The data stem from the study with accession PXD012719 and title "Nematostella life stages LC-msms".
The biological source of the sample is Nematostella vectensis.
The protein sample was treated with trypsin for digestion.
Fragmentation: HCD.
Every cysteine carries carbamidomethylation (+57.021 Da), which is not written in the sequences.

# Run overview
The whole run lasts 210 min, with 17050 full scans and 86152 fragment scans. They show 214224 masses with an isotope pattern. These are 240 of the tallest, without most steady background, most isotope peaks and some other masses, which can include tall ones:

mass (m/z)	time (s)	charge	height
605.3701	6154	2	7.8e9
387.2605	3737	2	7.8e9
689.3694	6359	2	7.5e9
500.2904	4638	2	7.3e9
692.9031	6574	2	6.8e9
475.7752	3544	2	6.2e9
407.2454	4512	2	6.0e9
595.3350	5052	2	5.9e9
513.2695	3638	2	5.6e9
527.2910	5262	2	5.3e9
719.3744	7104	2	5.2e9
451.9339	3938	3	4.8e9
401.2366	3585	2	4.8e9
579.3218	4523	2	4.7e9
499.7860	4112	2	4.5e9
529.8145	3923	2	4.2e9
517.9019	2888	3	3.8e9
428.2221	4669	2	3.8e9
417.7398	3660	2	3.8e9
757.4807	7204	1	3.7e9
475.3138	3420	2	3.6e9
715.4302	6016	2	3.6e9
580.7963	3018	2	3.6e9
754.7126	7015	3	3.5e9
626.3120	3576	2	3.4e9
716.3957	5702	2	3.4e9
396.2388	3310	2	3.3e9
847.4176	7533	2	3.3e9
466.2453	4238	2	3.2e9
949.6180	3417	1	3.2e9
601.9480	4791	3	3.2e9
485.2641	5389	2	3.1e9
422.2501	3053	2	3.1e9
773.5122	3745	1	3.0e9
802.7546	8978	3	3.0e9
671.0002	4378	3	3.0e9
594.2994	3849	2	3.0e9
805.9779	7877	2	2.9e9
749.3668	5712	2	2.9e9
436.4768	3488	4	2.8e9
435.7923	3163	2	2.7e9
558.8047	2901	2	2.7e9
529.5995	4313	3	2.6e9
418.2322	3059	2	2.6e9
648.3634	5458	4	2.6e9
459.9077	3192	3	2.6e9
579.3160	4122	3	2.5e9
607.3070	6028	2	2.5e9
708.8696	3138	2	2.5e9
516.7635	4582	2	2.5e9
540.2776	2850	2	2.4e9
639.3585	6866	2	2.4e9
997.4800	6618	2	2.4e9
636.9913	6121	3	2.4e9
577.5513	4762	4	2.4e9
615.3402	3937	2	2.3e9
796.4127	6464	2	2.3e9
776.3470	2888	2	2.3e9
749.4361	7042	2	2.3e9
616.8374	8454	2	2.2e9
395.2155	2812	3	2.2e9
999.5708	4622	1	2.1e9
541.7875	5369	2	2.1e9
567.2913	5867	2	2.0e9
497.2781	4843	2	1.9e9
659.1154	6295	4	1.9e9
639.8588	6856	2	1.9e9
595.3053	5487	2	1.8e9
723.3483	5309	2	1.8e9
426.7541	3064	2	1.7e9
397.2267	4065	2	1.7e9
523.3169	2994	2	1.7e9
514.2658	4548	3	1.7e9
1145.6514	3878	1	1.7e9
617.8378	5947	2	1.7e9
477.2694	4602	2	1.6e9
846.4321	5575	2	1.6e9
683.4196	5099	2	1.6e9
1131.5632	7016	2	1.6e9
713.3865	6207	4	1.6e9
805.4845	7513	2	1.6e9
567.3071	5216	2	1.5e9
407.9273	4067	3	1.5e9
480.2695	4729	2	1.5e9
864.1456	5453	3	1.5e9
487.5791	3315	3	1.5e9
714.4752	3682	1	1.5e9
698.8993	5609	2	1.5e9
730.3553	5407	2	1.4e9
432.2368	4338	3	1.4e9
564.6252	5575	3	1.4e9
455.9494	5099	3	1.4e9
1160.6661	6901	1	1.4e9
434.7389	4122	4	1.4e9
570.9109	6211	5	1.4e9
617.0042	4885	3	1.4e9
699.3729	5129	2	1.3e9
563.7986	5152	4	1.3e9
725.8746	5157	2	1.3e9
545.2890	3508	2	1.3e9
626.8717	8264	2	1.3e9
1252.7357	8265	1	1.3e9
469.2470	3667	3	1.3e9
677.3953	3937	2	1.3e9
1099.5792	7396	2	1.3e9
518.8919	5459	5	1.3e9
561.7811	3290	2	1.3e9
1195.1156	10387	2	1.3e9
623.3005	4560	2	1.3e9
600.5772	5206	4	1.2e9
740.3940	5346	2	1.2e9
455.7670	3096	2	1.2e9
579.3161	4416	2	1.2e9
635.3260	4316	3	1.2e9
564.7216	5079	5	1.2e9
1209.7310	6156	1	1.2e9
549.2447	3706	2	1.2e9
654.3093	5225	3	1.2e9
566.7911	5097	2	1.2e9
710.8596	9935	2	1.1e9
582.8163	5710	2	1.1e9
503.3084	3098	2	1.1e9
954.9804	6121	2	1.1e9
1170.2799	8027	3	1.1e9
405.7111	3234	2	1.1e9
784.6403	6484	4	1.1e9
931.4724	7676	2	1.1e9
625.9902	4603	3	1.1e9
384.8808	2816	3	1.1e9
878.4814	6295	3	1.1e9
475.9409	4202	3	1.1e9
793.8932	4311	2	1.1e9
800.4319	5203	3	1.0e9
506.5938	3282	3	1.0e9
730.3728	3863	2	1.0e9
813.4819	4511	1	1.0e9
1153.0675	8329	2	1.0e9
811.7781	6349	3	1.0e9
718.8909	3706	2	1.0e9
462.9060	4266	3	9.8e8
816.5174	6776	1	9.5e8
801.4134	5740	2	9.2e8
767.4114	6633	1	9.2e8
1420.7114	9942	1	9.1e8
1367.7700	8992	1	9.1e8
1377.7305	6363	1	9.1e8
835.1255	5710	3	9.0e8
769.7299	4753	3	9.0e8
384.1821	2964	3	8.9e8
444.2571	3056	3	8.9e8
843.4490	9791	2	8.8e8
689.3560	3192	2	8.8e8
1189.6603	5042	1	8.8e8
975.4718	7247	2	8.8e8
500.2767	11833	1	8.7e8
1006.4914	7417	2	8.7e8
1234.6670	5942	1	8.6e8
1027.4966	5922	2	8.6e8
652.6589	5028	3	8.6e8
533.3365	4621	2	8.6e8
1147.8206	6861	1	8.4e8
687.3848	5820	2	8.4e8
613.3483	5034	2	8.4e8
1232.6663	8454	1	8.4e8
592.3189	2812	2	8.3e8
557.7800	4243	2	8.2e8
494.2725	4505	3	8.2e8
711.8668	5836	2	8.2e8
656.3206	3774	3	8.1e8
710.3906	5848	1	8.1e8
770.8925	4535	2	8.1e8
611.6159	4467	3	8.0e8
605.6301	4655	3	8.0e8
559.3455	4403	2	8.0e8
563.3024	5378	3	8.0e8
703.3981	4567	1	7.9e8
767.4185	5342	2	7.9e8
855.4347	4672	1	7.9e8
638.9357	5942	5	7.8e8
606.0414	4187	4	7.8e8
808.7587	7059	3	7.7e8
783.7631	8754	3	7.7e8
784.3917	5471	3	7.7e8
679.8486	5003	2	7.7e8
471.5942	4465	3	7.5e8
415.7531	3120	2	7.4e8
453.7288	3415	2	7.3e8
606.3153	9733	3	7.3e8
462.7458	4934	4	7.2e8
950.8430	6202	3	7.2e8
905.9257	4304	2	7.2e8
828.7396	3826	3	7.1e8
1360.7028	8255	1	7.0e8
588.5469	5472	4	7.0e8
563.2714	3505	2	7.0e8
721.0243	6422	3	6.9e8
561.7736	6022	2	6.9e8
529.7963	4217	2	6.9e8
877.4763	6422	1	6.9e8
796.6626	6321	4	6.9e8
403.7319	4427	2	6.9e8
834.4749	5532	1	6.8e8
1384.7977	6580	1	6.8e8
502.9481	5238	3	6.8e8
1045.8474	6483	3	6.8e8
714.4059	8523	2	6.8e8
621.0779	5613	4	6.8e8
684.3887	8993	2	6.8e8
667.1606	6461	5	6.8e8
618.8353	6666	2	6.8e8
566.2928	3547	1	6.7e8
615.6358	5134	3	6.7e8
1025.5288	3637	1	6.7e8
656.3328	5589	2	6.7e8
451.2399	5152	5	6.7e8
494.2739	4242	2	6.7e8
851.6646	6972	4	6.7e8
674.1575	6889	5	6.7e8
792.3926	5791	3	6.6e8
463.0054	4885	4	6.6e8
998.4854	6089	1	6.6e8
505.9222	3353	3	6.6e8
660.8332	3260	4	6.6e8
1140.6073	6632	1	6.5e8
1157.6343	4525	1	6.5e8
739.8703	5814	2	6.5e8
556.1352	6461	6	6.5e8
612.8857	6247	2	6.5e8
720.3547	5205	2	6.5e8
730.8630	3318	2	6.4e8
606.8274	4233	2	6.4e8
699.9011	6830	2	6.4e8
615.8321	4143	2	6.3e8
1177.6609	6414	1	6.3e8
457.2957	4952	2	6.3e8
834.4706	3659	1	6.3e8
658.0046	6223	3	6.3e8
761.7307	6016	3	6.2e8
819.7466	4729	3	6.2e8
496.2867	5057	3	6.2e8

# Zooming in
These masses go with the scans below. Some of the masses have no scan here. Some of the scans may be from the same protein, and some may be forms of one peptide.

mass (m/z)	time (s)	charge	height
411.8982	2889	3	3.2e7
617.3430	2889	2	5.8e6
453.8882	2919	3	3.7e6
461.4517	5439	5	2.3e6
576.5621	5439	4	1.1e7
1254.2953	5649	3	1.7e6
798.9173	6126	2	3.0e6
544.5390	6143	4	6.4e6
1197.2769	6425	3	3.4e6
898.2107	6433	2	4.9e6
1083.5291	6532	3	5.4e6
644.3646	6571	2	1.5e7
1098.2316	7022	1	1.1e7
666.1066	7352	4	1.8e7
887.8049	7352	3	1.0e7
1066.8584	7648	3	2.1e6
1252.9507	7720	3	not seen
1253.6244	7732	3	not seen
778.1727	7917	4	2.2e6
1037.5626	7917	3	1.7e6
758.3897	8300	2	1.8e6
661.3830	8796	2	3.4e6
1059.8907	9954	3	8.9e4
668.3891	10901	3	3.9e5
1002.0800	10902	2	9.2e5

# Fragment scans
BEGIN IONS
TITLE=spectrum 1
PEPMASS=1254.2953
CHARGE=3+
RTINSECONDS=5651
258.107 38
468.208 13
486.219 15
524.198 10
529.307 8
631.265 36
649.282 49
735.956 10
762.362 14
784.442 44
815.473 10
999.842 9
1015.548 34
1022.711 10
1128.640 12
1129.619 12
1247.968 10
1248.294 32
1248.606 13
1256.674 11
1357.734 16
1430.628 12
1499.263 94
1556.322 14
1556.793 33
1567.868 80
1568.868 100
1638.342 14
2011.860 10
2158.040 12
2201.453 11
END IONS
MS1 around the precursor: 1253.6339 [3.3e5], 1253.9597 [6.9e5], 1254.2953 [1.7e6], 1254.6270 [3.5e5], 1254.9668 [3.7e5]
Assigned peaks: 258.107 (int. EQ); 468.208 (b(4)-H2O); 486.219 (b(4)); 529.307 (y(4)); 631.265 (b(5)-H2O); 649.282 (b(5)); 762.362 (b(6)); 784.442 (y(14)^2); 815.473 (y(7)); 1015.548 (y(9)); 1128.640 (y(10)); 1247.968 (prec-NH3^3); 1248.294 (prec-NH3^3 M+1); 1256.674 (y(11)); 1357.734 (y(12)); 1499.263 (y(27)^2); 1567.868 (y(14)); 1568.868 (y(14) M+1)
Best hit: EVEQYIPEHCVFASNTSSLPITQIAEASKRPEK as its M+2 isotope, 90%
From: Enoyl-CoA hydratase (NEMVEDRAFT_v1g195800, A7T5A3)

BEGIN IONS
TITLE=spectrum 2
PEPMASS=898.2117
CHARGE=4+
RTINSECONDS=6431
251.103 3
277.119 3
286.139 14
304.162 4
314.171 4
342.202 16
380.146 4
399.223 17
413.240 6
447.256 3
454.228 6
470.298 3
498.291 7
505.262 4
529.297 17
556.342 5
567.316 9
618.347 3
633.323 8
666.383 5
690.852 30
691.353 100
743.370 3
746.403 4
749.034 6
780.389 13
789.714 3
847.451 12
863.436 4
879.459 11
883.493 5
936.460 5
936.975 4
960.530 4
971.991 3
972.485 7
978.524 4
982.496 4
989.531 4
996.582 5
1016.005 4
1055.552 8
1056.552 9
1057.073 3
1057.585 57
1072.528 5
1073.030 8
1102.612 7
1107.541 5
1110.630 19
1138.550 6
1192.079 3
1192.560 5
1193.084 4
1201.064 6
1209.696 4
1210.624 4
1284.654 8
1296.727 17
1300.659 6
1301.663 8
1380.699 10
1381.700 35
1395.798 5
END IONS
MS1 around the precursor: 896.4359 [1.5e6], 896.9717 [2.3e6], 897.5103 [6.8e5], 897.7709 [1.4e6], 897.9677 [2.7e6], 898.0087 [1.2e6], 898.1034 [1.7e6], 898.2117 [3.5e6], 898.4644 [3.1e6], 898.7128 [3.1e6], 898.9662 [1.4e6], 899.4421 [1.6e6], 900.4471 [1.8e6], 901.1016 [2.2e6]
Assigned peaks: 314.171 (int. IAE); 470.298 (b(4)); 505.262 (y(5)); 529.297 (y(10)^2); 618.347 (y(6)); 746.403 (y(7)); 749.034 (b(19)^3); 847.451 (y(8)); 936.460 (b(15)^2); 960.530 (y(9)); 971.991 (b(16)^2); 972.485 (b(16)^2 M+1); 989.531 (b(8)); 1057.585 (y(10)); 1072.528 (b(18)^2); 1073.030 (b(18)^2 M+1); 1102.612 (b(9)); 1201.064 (b(21)-H2O^2); 1300.659 (y(24)^2)
Best hit: VIKEVEQYIPEHCVFASNTSSLPITQIAEASK as its M+1 isotope, 90%
From: Enoyl-CoA hydratase (NEMVEDRAFT_v1g195800, A7T5A3)

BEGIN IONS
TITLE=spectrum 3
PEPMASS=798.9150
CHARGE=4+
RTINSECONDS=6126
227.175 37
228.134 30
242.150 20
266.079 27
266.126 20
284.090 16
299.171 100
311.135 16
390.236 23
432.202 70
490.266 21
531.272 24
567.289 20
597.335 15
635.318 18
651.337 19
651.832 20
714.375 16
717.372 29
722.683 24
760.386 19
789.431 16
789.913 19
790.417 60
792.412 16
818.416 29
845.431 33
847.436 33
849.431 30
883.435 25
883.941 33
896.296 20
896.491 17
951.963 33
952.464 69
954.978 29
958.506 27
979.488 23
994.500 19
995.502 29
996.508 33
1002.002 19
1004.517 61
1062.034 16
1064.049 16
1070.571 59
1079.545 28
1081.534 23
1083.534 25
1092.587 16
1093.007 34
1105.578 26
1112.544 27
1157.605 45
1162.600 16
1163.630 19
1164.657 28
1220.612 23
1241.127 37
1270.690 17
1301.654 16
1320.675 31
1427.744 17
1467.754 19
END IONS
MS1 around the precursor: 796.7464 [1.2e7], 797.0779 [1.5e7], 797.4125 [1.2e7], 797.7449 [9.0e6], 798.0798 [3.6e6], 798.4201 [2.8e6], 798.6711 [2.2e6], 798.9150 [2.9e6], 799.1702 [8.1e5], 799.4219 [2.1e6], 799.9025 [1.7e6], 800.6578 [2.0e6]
Assigned peaks: nothing assigned
Best hit: unknown

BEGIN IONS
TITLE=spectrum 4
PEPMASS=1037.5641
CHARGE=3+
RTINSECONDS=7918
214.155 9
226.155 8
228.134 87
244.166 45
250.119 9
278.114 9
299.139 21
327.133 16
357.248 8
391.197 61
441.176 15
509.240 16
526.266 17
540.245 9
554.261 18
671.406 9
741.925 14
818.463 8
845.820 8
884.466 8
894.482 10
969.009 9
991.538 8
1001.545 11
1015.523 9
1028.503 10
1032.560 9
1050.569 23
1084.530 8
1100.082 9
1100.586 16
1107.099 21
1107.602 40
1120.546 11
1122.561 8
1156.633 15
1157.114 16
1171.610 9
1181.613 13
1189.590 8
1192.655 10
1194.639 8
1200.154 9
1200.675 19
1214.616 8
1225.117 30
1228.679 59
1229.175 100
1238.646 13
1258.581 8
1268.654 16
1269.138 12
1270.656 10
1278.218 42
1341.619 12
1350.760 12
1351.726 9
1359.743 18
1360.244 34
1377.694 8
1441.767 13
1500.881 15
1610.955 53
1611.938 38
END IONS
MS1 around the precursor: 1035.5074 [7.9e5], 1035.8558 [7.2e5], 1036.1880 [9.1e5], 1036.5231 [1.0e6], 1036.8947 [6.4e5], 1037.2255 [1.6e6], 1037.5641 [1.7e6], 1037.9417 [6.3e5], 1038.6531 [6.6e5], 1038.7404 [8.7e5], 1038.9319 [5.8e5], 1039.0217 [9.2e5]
Assigned peaks: 226.155 (y(2)-H2O); 228.134 (b(2)); 244.166 (y(2)); 357.248 (y(3)); 391.197 (b(3)); 441.176 (int. NYY); 526.266 (a(4)); 540.245 (int. NYYV); 554.261 (b(4)); 1050.569 (y(18)^2); 1194.639 (y(10)); 1200.154 (y(21)^2); 1228.679 (y(22)^2); 1229.175 (y(22)^2 M+1); 1278.218 (y(23)^2); 1350.760 (y(11)); 1359.743 (y(24)^2); 1360.244 (y(24)^2 M+1)
Best hit: LNYYVGGEIVTIAHLDRPMYLLGYIPK as its M+2 isotope, 90%
From: Coatomer subunit beta' (NEMVEDRAFT_v1g239070, A7RL77)

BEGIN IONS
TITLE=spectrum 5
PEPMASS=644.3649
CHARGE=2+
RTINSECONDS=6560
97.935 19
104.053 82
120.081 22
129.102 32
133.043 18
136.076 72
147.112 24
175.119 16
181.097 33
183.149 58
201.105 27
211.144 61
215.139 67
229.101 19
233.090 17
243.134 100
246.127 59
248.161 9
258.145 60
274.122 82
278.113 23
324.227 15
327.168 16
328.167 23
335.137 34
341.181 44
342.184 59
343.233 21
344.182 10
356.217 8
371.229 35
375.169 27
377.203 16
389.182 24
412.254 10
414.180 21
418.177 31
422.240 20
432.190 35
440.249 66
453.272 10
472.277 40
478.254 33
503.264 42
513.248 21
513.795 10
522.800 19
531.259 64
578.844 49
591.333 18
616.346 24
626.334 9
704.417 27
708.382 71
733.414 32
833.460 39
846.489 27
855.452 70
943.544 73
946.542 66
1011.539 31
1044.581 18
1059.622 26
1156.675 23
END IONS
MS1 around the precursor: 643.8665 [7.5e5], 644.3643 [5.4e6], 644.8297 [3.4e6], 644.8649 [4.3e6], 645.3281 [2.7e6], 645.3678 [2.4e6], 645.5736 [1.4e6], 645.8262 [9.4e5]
Assigned peaks: 104.053 (M immonium); 129.102 (y(1)-H2O); 147.112 (y(1)); 201.105 (a(2)); 229.101 (b(2)); 258.145 (y(2)-H2O); 324.227 (int. PLL); 342.184 (b(3)); 356.217 (int. LLE); 377.203 (y(3)); 453.272 (int. PLLE); 478.254 (y(4)); 578.844 (y(10)^2); 591.333 (y(5)); 704.417 (y(6)); 833.460 (y(7)); 946.542 (y(8)); 1059.622 (y(9)); 1156.675 (y(10))
Best hit: MPLLEIITTEK, 99%
From: Enoyl-CoA hydratase (NEMVEDRAFT_v1g195800, A7T5A3)

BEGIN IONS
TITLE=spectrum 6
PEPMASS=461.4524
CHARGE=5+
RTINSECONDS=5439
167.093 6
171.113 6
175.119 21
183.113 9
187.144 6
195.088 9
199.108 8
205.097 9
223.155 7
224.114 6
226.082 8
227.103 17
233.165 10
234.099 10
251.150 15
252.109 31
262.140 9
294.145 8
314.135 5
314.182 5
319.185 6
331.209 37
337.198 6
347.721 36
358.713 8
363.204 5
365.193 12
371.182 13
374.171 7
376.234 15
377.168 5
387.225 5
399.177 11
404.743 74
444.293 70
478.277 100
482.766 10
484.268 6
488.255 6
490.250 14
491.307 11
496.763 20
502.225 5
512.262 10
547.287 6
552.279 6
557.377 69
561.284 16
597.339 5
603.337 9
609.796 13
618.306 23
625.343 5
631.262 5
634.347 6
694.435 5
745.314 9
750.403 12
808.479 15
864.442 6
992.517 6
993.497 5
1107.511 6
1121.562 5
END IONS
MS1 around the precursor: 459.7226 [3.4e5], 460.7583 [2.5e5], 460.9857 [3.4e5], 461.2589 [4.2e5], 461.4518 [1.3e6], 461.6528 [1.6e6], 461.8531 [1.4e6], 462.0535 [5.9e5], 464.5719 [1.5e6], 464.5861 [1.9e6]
Assigned peaks: 167.093 (int. GH-CO); 171.113 (int. LG); 175.119 (y(1)); 195.088 (int. GH); 199.108 (b(2)-NH3); 205.097 (int. FG); 223.155 (int. HL-CO); 227.103 (int. PE); 251.150 (int. HL); 252.109 (int. GGH); 314.182 (y(3)-NH3); 319.185 (y(9)^3); 331.209 (y(3)); 347.721 (y(6)^2); 363.204 (b(3)); 365.193 (int. GGHL); 374.171 (int. PEF); 376.234 (y(7)^2); 399.177 (int. FGGH); 404.743 (y(8)^2); 444.293 (y(4)); 478.277 (y(9)^2); 488.255 (b(9)-NH3^2); 496.763 (b(9)^2); 552.279 (b(10)-H2O^2); 557.377 (y(5)); 561.284 (b(10)^2); 609.796 (b(11)-NH3^2); 618.306 (b(11)^2); 694.435 (y(6)); 808.479 (y(8)); 992.517 (b(9)); 1121.562 (b(10))
Best hit: KSFKPEFGAENIFGGHLLGVR, 99%
From: Coatomer subunit beta' (NEMVEDRAFT_v1g239070, A7RL77)

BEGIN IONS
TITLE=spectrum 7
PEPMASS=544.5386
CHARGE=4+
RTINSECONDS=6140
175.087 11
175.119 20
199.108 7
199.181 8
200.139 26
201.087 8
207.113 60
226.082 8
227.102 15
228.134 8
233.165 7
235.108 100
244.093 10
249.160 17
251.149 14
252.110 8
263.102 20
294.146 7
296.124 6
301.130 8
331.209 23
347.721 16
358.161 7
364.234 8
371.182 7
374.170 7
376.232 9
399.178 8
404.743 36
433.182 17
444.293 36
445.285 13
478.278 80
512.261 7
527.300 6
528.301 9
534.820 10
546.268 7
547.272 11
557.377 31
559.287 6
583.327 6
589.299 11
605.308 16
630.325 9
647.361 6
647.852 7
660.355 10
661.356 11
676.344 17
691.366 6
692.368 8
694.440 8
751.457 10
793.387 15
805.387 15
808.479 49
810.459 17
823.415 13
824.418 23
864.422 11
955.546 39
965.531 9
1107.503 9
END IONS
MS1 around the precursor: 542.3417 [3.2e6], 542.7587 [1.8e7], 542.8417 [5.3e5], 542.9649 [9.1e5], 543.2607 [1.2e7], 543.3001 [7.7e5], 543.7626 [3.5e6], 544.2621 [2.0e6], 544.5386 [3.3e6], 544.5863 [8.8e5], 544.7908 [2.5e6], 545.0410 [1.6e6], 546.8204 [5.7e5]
Compared with scan 6, this peptide measures about 128.10 Da lighter. The peaks in common include that scan's y(4), y(5), y(6), y(6)^2, y(7)^2, y(8), y(8)^2 and y(9)^2. Moved by the same mass: that scan's b(3) to 235.108 (b(2) here), b(9) to 864.422 (b(8) here).
Assigned peaks: 175.119 (y(1)); 199.108 (int. PE-CO); 200.139 (int. NI-CO); 201.087 (int. AE); 207.113 (a(2)); 226.082 (int. EN-H2O); 227.102 (int. PE); 228.134 (int. NI); 235.108 (b(2)); 244.093 (int. EN); 251.149 (int. HL); 252.110 (int. GGH); 331.209 (y(3)); 347.721 (y(6)^2); 364.234 (int. HLL); 374.170 (int. PEF); 376.232 (y(7)^2); 399.178 (int. FGGH); 404.743 (y(8)^2); 444.293 (y(4)); 478.278 (y(9)^2); 534.820 (y(10)^2); 557.377 (y(5)); 583.327 (y(11)-NH3^2); 589.299 (b(5)); 647.361 (y(12)-H2O^2); 647.852 (y(12)-NH3^2); 694.440 (y(6)); 751.457 (y(7)); 793.387 (b(7)); 808.479 (y(8)); 864.422 (b(8)); 955.546 (y(9)); 1107.503 (b(10))
Best hit: SFKPEFGAENIFGGHLLGVR, 99%
From: Coatomer subunit beta' (NEMVEDRAFT_v1g239070, A7RL77)

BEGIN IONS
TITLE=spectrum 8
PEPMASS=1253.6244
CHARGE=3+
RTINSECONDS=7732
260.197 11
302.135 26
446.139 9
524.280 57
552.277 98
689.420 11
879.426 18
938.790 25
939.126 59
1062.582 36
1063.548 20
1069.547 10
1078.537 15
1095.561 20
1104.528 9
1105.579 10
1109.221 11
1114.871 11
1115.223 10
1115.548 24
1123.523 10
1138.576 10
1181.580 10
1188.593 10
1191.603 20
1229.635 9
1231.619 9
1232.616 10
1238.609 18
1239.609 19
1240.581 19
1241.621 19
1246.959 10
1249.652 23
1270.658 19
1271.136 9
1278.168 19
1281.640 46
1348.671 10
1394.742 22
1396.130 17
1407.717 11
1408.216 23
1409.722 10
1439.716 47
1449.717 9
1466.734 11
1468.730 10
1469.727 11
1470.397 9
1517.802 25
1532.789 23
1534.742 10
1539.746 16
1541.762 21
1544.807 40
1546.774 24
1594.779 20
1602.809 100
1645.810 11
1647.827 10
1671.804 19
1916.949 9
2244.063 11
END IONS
Assigned peaks: 260.197 (y(2)); 302.135 (b(3)); 524.280 (a(5)); 552.277 (b(5)); 689.420 (y(6)); 879.426 (b(8)); 1078.537 (y(9)-NH3); 1095.561 (y(9)); 1104.528 (b(20)-H2O^2); 1232.616 (y(21)^2); 1238.609 (b(22)^2); 1246.959 (prec-H2O^3); 1281.640 (y(10)); 1394.742 (y(11)); 1439.716 (y(24)^2); 1534.742 (b(26)^2); 1594.779 (y(27)-NH3^2); 1671.804 (y(28)^2); 1916.949 (y(16))
Best hit: SVDIHPTEPWMLASLYN(+0.98)GNVHIWNYESQTLIK as its M+2 isotope, 70% / SVDIHPTEPWMLASLYNGN(+0.98)VHIWNYESQTLIK as its M+2 isotope, 20%
From: Coatomer subunit beta' (NEMVEDRAFT_v1g239070, A7RL77)

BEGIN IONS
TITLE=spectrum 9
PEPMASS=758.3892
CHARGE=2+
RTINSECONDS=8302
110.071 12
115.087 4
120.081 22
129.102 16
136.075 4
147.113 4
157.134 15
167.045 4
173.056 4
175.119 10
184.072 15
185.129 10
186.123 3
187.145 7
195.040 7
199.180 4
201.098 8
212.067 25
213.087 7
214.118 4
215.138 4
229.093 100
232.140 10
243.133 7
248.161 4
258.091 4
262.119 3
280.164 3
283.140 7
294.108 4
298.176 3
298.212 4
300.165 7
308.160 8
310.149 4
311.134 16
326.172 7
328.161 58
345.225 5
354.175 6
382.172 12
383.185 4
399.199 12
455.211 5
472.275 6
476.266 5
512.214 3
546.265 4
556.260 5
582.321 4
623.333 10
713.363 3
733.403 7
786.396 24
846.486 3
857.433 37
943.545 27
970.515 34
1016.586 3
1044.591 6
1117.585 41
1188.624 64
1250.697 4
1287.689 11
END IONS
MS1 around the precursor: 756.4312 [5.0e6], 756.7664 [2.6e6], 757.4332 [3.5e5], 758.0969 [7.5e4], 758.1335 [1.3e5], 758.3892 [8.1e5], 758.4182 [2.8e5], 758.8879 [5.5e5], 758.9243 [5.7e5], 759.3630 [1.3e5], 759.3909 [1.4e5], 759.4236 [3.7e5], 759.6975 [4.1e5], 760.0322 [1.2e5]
Assigned peaks: 120.081 (F immonium); 136.075 (Y immonium); 157.134 (int. LA-CO); 175.119 (y(1)); 185.129 (int. LA); 186.123 (int. NV-CO); 201.098 (a(2)); 212.067 (b(2)-NH3); 214.118 (int. NV); 229.093 (b(2)); 232.140 (y(2)); 300.165 (a(3)); 310.149 (b(3)-H2O); 311.134 (b(3)-NH3); 328.161 (b(3)); 345.225 (y(3)); 382.172 (b(4)-NH3); 399.199 (b(4)); 476.266 (y(4)); 546.265 (b(5)); 623.333 (y(5)); 713.363 (b(7)-NH3); 786.396 (y(6)); 857.433 (y(7)); 970.515 (y(8)); 1117.585 (y(9)); 1188.624 (y(10)); 1287.689 (y(11))
Best hit: NNVAFLAYFMLGR, 99%
From: Coatomer subunit beta' (NEMVEDRAFT_v1g239070, A7RL77)

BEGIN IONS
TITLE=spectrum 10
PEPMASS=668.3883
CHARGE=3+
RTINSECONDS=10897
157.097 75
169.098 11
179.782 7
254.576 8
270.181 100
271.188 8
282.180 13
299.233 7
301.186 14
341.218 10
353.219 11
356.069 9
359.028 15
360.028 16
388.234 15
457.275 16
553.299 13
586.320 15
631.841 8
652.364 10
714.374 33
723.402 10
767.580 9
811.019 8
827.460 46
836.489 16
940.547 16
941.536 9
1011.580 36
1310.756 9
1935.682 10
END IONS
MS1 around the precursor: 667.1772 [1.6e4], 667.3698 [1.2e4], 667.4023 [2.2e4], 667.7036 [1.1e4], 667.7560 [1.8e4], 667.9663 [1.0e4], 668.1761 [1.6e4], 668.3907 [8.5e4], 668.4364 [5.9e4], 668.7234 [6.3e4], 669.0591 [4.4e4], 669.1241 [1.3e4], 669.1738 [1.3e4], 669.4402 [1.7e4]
Assigned peaks: 157.097 (b(1)); 169.098 (int. AP); 270.181 (b(2)); 282.180 (int. LAP); 301.186 (y(3)); 341.218 (b(3)); 353.219 (int. LAPA); 457.275 (y(5)); 553.299 (int. PALAEA); 586.320 (y(6)); 714.374 (y(7)); 827.460 (y(8)); 940.547 (y(9)); 1011.580 (y(10))
Best hit: (+43.01)-ILAPALAEAVALLQEGVGPK, 85%
From: Enoyl-CoA hydratase (NEMVEDRAFT_v1g195800, A7T5A3)

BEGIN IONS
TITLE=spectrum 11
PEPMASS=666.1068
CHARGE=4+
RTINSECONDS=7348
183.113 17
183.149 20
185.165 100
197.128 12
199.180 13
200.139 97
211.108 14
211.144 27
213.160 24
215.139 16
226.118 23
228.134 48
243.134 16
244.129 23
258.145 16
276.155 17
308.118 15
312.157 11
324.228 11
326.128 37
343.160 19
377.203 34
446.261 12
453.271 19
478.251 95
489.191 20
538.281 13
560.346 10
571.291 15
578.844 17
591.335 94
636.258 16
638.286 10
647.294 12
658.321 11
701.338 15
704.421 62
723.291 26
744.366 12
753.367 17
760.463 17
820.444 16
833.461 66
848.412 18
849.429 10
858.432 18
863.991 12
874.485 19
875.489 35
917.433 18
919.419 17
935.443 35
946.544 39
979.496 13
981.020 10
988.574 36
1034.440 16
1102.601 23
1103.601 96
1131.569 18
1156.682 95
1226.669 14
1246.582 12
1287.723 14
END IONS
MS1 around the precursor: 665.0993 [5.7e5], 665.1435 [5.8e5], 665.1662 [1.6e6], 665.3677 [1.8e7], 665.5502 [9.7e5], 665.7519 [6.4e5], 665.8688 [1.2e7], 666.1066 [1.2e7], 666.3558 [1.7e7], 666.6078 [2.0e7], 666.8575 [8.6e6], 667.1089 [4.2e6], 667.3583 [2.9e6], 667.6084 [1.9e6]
Relative to scan 5, the neutral mass is about 1373.68 Da heavier. The peaks in common include scan 5's y(3), y(4), y(5), y(6), y(7), y(8), y(10) and y(10)^2.
Assigned peaks: 183.149 (int. PL-CO); 185.165 (a(2)); 197.128 (int. PV); 211.144 (int. PL); 213.160 (b(2)); 215.139 (int. IT); 243.134 (int. LE); 244.129 (int. DK); 258.145 (y(2)-H2O); 276.155 (y(2)); 312.157 (int. PVD); 324.228 (int. PLL); 326.128 (int. GMH); 377.203 (y(3)); 453.271 (int. PLLE); 478.251 (y(4)); 489.191 (int. GMHY); 538.281 (b(5)); 571.291 (int. PVDKM); 578.844 (y(10)^2); 591.335 (y(5)); 701.338 (b(6)); 704.421 (y(6)); 744.366 (b(13)-H2O^2); 753.367 (b(13)^2); 833.461 (y(7)); 848.412 (b(7)); 849.429 (b(15)-H2O^2); 858.432 (b(15)^2); 863.991 (y(15)^2); 917.433 (b(8)-H2O); 935.443 (b(8)); 946.544 (y(8)); 979.496 (b(17)^2); 1131.569 (b(10)); 1156.682 (y(10)); 1246.582 (b(11)); 1287.723 (y(11))
Best hit: VIGMHYFSPVDKMPLLEIITTEK, 99%
From: Enoyl-CoA hydratase (NEMVEDRAFT_v1g195800, A7T5A3)

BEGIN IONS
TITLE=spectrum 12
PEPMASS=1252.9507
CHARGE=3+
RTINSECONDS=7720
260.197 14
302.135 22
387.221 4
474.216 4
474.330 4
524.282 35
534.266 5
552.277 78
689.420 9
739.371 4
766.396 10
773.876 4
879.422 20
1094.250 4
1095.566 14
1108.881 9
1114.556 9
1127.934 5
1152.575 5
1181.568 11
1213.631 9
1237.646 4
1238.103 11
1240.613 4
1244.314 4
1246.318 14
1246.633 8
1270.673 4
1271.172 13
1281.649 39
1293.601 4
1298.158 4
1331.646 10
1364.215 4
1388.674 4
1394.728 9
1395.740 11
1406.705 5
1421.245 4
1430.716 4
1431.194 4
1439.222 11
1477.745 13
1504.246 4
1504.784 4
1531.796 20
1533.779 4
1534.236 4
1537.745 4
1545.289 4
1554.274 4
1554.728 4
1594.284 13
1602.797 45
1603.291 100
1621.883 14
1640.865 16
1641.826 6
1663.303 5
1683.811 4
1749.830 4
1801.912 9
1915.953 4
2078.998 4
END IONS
Assigned peaks: 260.197 (y(2)); 302.135 (b(3)); 474.330 (y(4)); 524.282 (a(5)); 534.266 (b(5)-H2O); 552.277 (b(5)); 689.420 (y(6)); 739.371 (b(13)^2); 766.396 (y(12)^2); 773.876 (b(14)-H2O^2); 879.422 (b(8)); 1095.566 (y(9)); 1181.568 (b(21)^2); 1238.103 (b(22)^2); 1246.633 (prec-H2O^3); 1281.649 (y(10)); 1293.601 (b(11)); 1388.674 (b(12)-H2O); 1394.728 (y(11)); 1395.740 (y(11) M+1); 1430.716 (y(24)-NH3^2); 1439.222 (y(24)^2); 1531.796 (y(12)); 1534.236 (b(26)^2); 1545.289 (y(26)-H2O^2); 1554.274 (y(26)^2); 1594.284 (y(27)-NH3^2); 1602.797 (y(27)^2); 1603.291 (y(27)^2 M+1); 1683.811 (b(29)-NH3^2); 1801.912 (y(15)); 1915.953 (y(16)); 2078.998 (y(17))
Best hit: SVDIHPTEPWMLASLYNGNVHIWNYESQTLIK as its M+1 isotope, 98%
From: Coatomer subunit beta' (NEMVEDRAFT_v1g239070, A7RL77)

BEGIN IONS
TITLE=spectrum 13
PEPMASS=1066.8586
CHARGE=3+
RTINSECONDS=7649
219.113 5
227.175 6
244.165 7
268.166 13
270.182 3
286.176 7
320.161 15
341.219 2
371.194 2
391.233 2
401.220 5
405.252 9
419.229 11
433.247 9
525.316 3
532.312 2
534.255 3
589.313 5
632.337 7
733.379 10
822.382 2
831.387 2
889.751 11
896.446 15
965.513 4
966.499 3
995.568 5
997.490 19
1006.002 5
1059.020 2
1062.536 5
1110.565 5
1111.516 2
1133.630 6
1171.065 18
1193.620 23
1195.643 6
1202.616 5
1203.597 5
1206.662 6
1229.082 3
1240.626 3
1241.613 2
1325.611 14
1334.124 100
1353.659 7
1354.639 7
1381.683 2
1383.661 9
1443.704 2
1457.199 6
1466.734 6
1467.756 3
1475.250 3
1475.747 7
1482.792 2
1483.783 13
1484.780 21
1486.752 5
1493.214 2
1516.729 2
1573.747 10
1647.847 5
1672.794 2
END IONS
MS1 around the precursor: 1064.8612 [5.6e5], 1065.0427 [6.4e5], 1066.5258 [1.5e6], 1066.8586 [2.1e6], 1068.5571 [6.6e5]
Assigned peaks: 219.113 (int. AF); 227.175 (int. LI); 268.166 (b(3)-H2O); 286.176 (b(3)); 320.161 (int. TAF); 405.252 (a(4)); 419.229 (int. TAFV); 433.247 (b(4)); 532.312 (b(5)); 997.490 (y(17)-NH3^2); 1006.002 (y(17)^2); 1062.536 (y(18)^2); 1133.630 (y(10)); 1171.065 (y(20)^2); 1325.611 (y(23)-NH3^2); 1334.124 (y(23)^2); 1383.661 (y(24)^2); 1457.199 (y(25)^2)
Best hit: ITAFVPNDGCLNYIEENDEVLISGFGRR, 90%
From: Small ribosomal subunit protein uS12 (NEMVEDRAFT_v1g177191, A7RFJ1)

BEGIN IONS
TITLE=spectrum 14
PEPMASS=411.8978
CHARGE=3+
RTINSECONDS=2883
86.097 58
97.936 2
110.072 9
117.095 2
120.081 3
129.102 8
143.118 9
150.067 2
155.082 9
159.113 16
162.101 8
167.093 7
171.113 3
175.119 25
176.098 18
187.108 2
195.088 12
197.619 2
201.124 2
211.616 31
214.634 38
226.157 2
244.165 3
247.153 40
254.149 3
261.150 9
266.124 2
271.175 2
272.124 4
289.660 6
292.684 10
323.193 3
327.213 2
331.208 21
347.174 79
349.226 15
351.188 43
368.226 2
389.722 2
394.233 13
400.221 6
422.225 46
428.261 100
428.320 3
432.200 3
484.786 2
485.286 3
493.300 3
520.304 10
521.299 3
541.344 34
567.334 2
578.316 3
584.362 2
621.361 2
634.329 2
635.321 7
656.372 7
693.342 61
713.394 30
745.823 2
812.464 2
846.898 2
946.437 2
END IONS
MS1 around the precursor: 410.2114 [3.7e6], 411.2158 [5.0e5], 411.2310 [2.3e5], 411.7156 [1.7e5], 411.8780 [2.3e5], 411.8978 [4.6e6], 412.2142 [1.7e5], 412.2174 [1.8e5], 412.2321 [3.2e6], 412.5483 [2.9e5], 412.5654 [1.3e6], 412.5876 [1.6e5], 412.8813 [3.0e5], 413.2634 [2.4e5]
Assigned peaks: 86.097 (L/I immonium); 110.072 (H immonium); 143.118 (int. AV-CO); 155.082 (int. PG); 167.093 (b(3)-H2O^2); 171.113 (int. AV); 175.119 (y(1)); 176.098 (b(3)^2); 195.088 (int. GH); 211.616 (b(4)^2); 214.634 (y(4)^2); 254.149 (int. PGV); 261.150 (b(5)^2); 266.124 (int. GHA); 271.175 (y(5)^2); 272.124 (int. VGD); 289.660 (b(6)^2); 323.193 (a(3)); 331.208 (y(3)); 347.174 (b(7)^2); 351.188 (b(3)); 394.233 (a(4)); 422.225 (b(4)); 428.261 (y(4)); 493.300 (a(5)); 521.299 (b(5)); 541.344 (y(5)); 578.316 (b(6)); 656.372 (y(6)); 693.342 (b(7)); 713.394 (y(7)); 812.464 (y(8))
Best hit: RGHAVGDIPGVR, 99%
From: Small ribosomal subunit protein uS12 (NEMVEDRAFT_v1g177191, A7RFJ1)

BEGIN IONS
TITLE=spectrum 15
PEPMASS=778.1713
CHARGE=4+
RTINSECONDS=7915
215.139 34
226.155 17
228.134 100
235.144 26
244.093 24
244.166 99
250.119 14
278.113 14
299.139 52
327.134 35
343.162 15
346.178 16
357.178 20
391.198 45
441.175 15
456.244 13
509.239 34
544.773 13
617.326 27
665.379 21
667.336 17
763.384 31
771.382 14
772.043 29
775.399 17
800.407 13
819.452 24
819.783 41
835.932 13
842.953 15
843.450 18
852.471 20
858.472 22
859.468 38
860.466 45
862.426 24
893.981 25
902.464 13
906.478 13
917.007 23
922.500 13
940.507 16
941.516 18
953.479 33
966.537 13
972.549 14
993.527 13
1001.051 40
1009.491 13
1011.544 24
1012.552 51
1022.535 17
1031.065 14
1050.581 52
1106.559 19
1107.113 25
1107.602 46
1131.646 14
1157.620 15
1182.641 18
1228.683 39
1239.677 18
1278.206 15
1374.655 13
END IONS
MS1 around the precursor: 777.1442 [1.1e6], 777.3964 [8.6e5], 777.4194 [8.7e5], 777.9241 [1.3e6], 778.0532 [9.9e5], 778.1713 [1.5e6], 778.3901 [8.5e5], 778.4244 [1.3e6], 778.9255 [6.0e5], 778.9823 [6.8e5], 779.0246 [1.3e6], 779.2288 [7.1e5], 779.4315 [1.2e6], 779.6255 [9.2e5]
Assigned peaks: 226.155 (y(2)-H2O); 228.134 (b(2)); 244.093 (int. GGE); 244.166 (y(2)); 343.162 (int. VGGE); 357.178 (int. GGEI); 391.198 (b(3)); 441.175 (int. NYY); 819.452 (y(22)^3); 819.783 (y(22)^3 M+1); 852.471 (y(23)^3); 858.472 (y(14)^2); 893.981 (y(15)^2); 941.516 (y(16)-H2O^2); 1001.051 (y(17)^2); 1009.491 (b(9)); 1050.581 (y(18)^2); 1107.113 (y(19)^2); 1228.683 (y(22)^2); 1278.206 (y(23)^2)
Best hit: LNYYVGGEIVTIAHLDRPMYLLGYIPK as its M+1 isotope, 90%
From: Coatomer subunit beta' (NEMVEDRAFT_v1g239070, A7RL77)

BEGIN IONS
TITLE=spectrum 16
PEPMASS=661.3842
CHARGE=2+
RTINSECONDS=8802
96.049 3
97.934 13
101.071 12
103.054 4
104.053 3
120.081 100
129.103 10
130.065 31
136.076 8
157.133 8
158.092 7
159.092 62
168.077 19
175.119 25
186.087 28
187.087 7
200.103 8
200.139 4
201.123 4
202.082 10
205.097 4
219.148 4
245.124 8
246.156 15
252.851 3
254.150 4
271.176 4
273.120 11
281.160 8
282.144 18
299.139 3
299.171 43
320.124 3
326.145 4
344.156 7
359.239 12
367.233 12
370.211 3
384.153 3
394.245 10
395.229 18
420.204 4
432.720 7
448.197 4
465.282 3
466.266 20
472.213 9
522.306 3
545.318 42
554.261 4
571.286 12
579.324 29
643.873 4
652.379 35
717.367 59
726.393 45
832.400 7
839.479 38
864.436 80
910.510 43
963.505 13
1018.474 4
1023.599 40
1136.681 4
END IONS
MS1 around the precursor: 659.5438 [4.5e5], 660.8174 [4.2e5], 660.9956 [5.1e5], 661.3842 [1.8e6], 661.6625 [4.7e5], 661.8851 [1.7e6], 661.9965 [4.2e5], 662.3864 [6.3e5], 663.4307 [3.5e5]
Assigned peaks: 101.071 (a(1)); 120.081 (F immonium); 158.092 (a(2)); 168.077 (b(2)-H2O); 175.119 (y(1)); 186.087 (b(2)); 201.123 (int. LS); 205.097 (int. FG); 245.124 (y(2)-NH3); 271.176 (a(3)); 281.160 (b(3)-H2O); 282.144 (b(3)-NH3); 299.171 (b(3)); 394.245 (b(4)-H2O); 395.229 (b(4)-NH3); 465.282 (b(5)-H2O); 466.266 (b(5)-NH3); 522.306 (y(4)); 579.324 (y(5)); 652.379 (prec-H2O^2); 726.393 (y(6)); 839.479 (y(7)); 910.510 (y(8)); 1023.599 (y(9)); 1136.681 (y(10))
Best hit: QGILALFGFLSR, 99%
From: Protein TEX261 (NEMVEDRAFT_v1g226179, A7RGW6)
Likely co-fragmented peptide: SGGAAQVFGGWVFGDWLAR/3 at m/z 660.99, with 202.082 (b(3)); 246.156 (y(2)); 273.120 (b(4)); 344.156 (b(5)); 359.239 (y(3)); 472.213 (b(6)); 545.318 (y(4)); 571.286 (b(7)); 717.367 (y(6)); 832.400 (b(10)); 864.436 (y(7)); 963.505 (y(8)); 1018.474 (b(11))

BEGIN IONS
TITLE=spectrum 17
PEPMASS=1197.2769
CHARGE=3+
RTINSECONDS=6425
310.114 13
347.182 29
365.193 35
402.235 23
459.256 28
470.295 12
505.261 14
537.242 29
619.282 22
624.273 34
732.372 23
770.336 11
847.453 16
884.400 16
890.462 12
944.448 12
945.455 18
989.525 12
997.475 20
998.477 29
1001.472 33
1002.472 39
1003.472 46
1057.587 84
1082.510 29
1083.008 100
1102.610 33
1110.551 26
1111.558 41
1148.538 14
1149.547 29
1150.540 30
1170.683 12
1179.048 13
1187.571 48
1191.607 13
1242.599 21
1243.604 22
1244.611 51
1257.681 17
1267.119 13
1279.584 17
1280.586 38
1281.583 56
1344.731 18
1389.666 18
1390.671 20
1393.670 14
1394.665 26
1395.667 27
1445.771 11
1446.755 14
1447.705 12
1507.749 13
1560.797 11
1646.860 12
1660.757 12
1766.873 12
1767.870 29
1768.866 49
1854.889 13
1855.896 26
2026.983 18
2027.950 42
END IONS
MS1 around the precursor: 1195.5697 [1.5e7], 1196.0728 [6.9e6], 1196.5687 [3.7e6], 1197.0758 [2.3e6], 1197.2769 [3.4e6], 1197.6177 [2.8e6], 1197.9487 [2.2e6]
Assigned peaks: 365.193 (y(7)-NH3^2); 470.295 (b(4)); 505.261 (y(5)); 847.453 (y(8)); 989.525 (b(8)); 1057.587 (y(10)); 1102.610 (b(9)); 1170.683 (y(11)); 1187.571 (y(22)-NH3^2); 1191.607 (prec-NH3^3); 1244.611 (y(23)^2); 1257.681 (y(12)); 1267.119 (b(22)^2); 1344.731 (y(13)); 1445.771 (y(14)); 1560.797 (y(15)); 1854.889 (b(15)-NH3); 1855.896 (b(15)-NH3 M+1)
Best hit: VIKEVEQYIPEHCVFASN(+0.98)TSSLPITQIAEASK, 75%
From: Enoyl-CoA hydratase (NEMVEDRAFT_v1g195800, A7T5A3), if the peptide is right

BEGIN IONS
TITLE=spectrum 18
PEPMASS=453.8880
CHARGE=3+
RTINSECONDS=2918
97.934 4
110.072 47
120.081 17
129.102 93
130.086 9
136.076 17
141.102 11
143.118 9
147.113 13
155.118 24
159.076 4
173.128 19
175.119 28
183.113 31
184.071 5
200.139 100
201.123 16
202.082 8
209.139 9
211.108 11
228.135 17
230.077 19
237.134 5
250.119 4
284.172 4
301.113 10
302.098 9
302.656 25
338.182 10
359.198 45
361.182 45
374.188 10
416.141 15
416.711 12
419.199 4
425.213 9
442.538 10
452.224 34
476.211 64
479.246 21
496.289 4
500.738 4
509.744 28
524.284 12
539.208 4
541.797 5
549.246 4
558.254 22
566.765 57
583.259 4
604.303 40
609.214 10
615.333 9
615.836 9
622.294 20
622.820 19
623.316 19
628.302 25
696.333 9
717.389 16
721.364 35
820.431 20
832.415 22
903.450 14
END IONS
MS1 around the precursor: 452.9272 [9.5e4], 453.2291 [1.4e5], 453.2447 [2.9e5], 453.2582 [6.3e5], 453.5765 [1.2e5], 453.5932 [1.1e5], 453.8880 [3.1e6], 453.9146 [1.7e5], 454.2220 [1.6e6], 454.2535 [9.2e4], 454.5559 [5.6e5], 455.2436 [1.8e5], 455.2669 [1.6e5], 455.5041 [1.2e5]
Assigned peaks: 175.119 (y(1)); 200.139 (a(2)); 202.082 (int. ND-CO); 211.108 (b(2)-NH3); 228.135 (b(2)); 230.077 (int. ND); 301.113 (int. NDA); 302.098 (int. DAD); 302.656 (y(5)^2); 359.198 (y(6)^2); 361.182 (y(3)); 416.141 (int. NDAD); 416.711 (y(7)^2); 476.211 (y(4)); 500.738 (y(9)-H2O^2); 509.744 (y(9)^2); 558.254 (y(10)-NH3^2); 566.765 (y(10)^2); 604.303 (y(5)); 717.389 (y(6)); 832.415 (y(7)); 903.450 (y(8))
Best hit: NLNDADIKDGER, 99%
From: Coatomer subunit beta' (NEMVEDRAFT_v1g239070, A7RL77)

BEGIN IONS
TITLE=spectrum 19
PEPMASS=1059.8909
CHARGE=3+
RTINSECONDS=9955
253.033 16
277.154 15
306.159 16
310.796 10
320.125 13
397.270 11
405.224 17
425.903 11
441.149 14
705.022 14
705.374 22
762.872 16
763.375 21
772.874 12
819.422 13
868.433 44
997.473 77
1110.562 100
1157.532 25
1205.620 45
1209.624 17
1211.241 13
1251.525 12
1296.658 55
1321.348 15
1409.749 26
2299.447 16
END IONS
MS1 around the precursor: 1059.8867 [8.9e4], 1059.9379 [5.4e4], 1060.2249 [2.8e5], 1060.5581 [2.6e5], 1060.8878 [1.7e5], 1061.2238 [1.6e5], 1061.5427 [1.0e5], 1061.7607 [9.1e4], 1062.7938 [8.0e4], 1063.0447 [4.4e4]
Assigned peaks: 277.154 (b(2)); 306.159 (y(2)); 405.224 (y(3)); 705.374 (y(6)); 762.872 (b(14)-H2O^2); 763.375 (b(14)-H2O^2 M+1); 819.422 (b(7)); 868.433 (y(7)); 997.473 (y(8)); 1110.562 (y(9)); 1205.620 (b(11)); 1209.624 (y(10)); 1296.658 (y(11)); 1409.749 (y(12))
Best hit: LYLADKDMGVVSYSLLLSVLEYQTAVMR, 90%
From: Coatomer subunit beta' (NEMVEDRAFT_v1g239070, A7RL77)

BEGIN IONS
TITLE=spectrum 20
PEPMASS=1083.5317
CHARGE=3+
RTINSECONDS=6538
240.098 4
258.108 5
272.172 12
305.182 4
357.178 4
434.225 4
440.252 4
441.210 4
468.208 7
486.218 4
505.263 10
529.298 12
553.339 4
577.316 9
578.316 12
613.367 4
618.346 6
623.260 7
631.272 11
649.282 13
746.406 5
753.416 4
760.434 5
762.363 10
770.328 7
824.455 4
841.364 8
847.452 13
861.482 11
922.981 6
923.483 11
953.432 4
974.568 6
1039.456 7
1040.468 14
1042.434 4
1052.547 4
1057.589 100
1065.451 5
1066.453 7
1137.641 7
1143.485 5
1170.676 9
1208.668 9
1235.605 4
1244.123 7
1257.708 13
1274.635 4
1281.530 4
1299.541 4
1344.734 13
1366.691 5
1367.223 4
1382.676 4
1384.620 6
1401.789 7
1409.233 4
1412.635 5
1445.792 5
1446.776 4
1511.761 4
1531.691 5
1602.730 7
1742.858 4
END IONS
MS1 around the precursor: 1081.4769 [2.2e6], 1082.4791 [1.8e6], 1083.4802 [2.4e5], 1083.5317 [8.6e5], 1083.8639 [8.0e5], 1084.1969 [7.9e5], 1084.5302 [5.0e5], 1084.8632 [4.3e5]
Assigned peaks: 240.098 (int. EQ-H2O); 258.108 (int. EQ); 305.182 (y(3)); 357.178 (int. VEQ); 434.225 (y(4)); 440.252 (int. PITQ); 468.208 (b(4)-H2O); 486.218 (b(4)); 505.263 (y(5)); 529.298 (y(10)^2); 553.339 (int. PITQI); 618.346 (y(6)); 623.260 (int. PEHCV); 631.272 (b(5)-H2O); 649.282 (b(5)); 746.406 (y(7)); 762.363 (b(6)); 770.328 (int. PEHCVF); 847.452 (y(8)); 1057.589 (y(10)); 1170.676 (y(11)); 1235.605 (y(23)-NH3^2); 1244.123 (y(23)^2); 1257.708 (y(12)); 1344.734 (y(13)); 1384.620 (b(11)); 1445.792 (y(14)); 1531.691 (b(12)); 1602.730 (b(13))
Best hit: EVEQYIPEHCVFASNTSSLPITQIAEASK, 98%
From: Enoyl-CoA hydratase (NEMVEDRAFT_v1g195800, A7T5A3)

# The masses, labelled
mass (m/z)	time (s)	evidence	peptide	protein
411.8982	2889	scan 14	RGHAVGDIPGVR	Small ribosomal subunit protein uS12 (A7RFJ1)
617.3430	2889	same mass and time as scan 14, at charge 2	RGHAVGDIPGVR	Small ribosomal subunit protein uS12 (A7RFJ1)
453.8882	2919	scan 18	NLNDADIKDGER	Coatomer subunit beta' (A7RL77)
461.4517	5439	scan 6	KSFKPEFGAENIFGGHLLGVR	Coatomer subunit beta' (A7RL77)
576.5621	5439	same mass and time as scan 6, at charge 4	KSFKPEFGAENIFGGHLLGVR	Coatomer subunit beta' (A7RL77)
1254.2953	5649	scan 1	EVEQYIPEHCVFASNTSSLPITQIAEASKRPEK as its M+2 isotope	Enoyl-CoA hydratase (A7T5A3)
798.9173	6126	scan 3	unknown	-
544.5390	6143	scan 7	SFKPEFGAENIFGGHLLGVR	Coatomer subunit beta' (A7RL77)
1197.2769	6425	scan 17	VIKEVEQYIPEHCVFASN(+0.98)TSSLPITQIAEASK (uncertain)	Enoyl-CoA hydratase (A7T5A3), if the peptide is right
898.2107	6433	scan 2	VIKEVEQYIPEHCVFASNTSSLPITQIAEASK as its M+1 isotope	Enoyl-CoA hydratase (A7T5A3)
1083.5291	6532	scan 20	EVEQYIPEHCVFASNTSSLPITQIAEASK	Enoyl-CoA hydratase (A7T5A3)
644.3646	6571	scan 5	MPLLEIITTEK	Enoyl-CoA hydratase (A7T5A3)
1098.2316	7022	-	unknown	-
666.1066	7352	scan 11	VIGMHYFSPVDKMPLLEIITTEK	Enoyl-CoA hydratase (A7T5A3)
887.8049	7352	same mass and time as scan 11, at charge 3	VIGMHYFSPVDKMPLLEIITTEK	Enoyl-CoA hydratase (A7T5A3)
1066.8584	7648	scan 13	ITAFVPNDGCLNYIEENDEVLISGFGRR	Small ribosomal subunit protein uS12 (A7RFJ1)
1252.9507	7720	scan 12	SVDIHPTEPWMLASLYNGNVHIWNYESQTLIK as its M+1 isotope	Coatomer subunit beta' (A7RL77)
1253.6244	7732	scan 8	SVDIHPTEPWMLASLYN(+0.98)GNVHIWNYESQTLIK as its M+2 isotope (uncertain)	Coatomer subunit beta' (A7RL77)
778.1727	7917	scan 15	LNYYVGGEIVTIAHLDRPMYLLGYIPK as its M+1 isotope	Coatomer subunit beta' (A7RL77)
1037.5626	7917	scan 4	LNYYVGGEIVTIAHLDRPMYLLGYIPK as its M+2 isotope	Coatomer subunit beta' (A7RL77)
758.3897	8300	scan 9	NNVAFLAYFMLGR	Coatomer subunit beta' (A7RL77)
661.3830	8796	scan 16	QGILALFGFLSR	Protein TEX261 (A7RGW6)
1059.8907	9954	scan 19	LYLADKDMGVVSYSLLLSVLEYQTAVMR	Coatomer subunit beta' (A7RL77)
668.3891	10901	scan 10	(+43.01)-ILAPALAEAVALLQEGVGPK	Enoyl-CoA hydratase (A7T5A3)
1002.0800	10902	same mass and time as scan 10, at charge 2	(+43.01)-ILAPALAEAVALLQEGVGPK	Enoyl-CoA hydratase (A7T5A3)

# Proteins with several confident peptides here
- Scans 1, 2, 5, 10, 11 and 20: 6 peptides of Enoyl-CoA hydratase (NEMVEDRAFT_v1g195800, A7T5A3). These scans cover residues 102-160 and 194-213 of its 406 residues. Scan 17 may belong here too.
- Scans 4, 6, 7, 8, 9, 12, 15, 18 and 19: 7 peptides of Coatomer subunit beta' (NEMVEDRAFT_v1g239070, A7RL77). These scans cover residues 20-51, 329-340, 421-441, 542-568, 572-599 and 724-736 of its 966 residues.
- Scans 13 and 14: 2 peptides of Small ribosomal subunit protein uS12 (NEMVEDRAFT_v1g177191, A7RFJ1). These scans cover residues 81-119 of its 143 residues.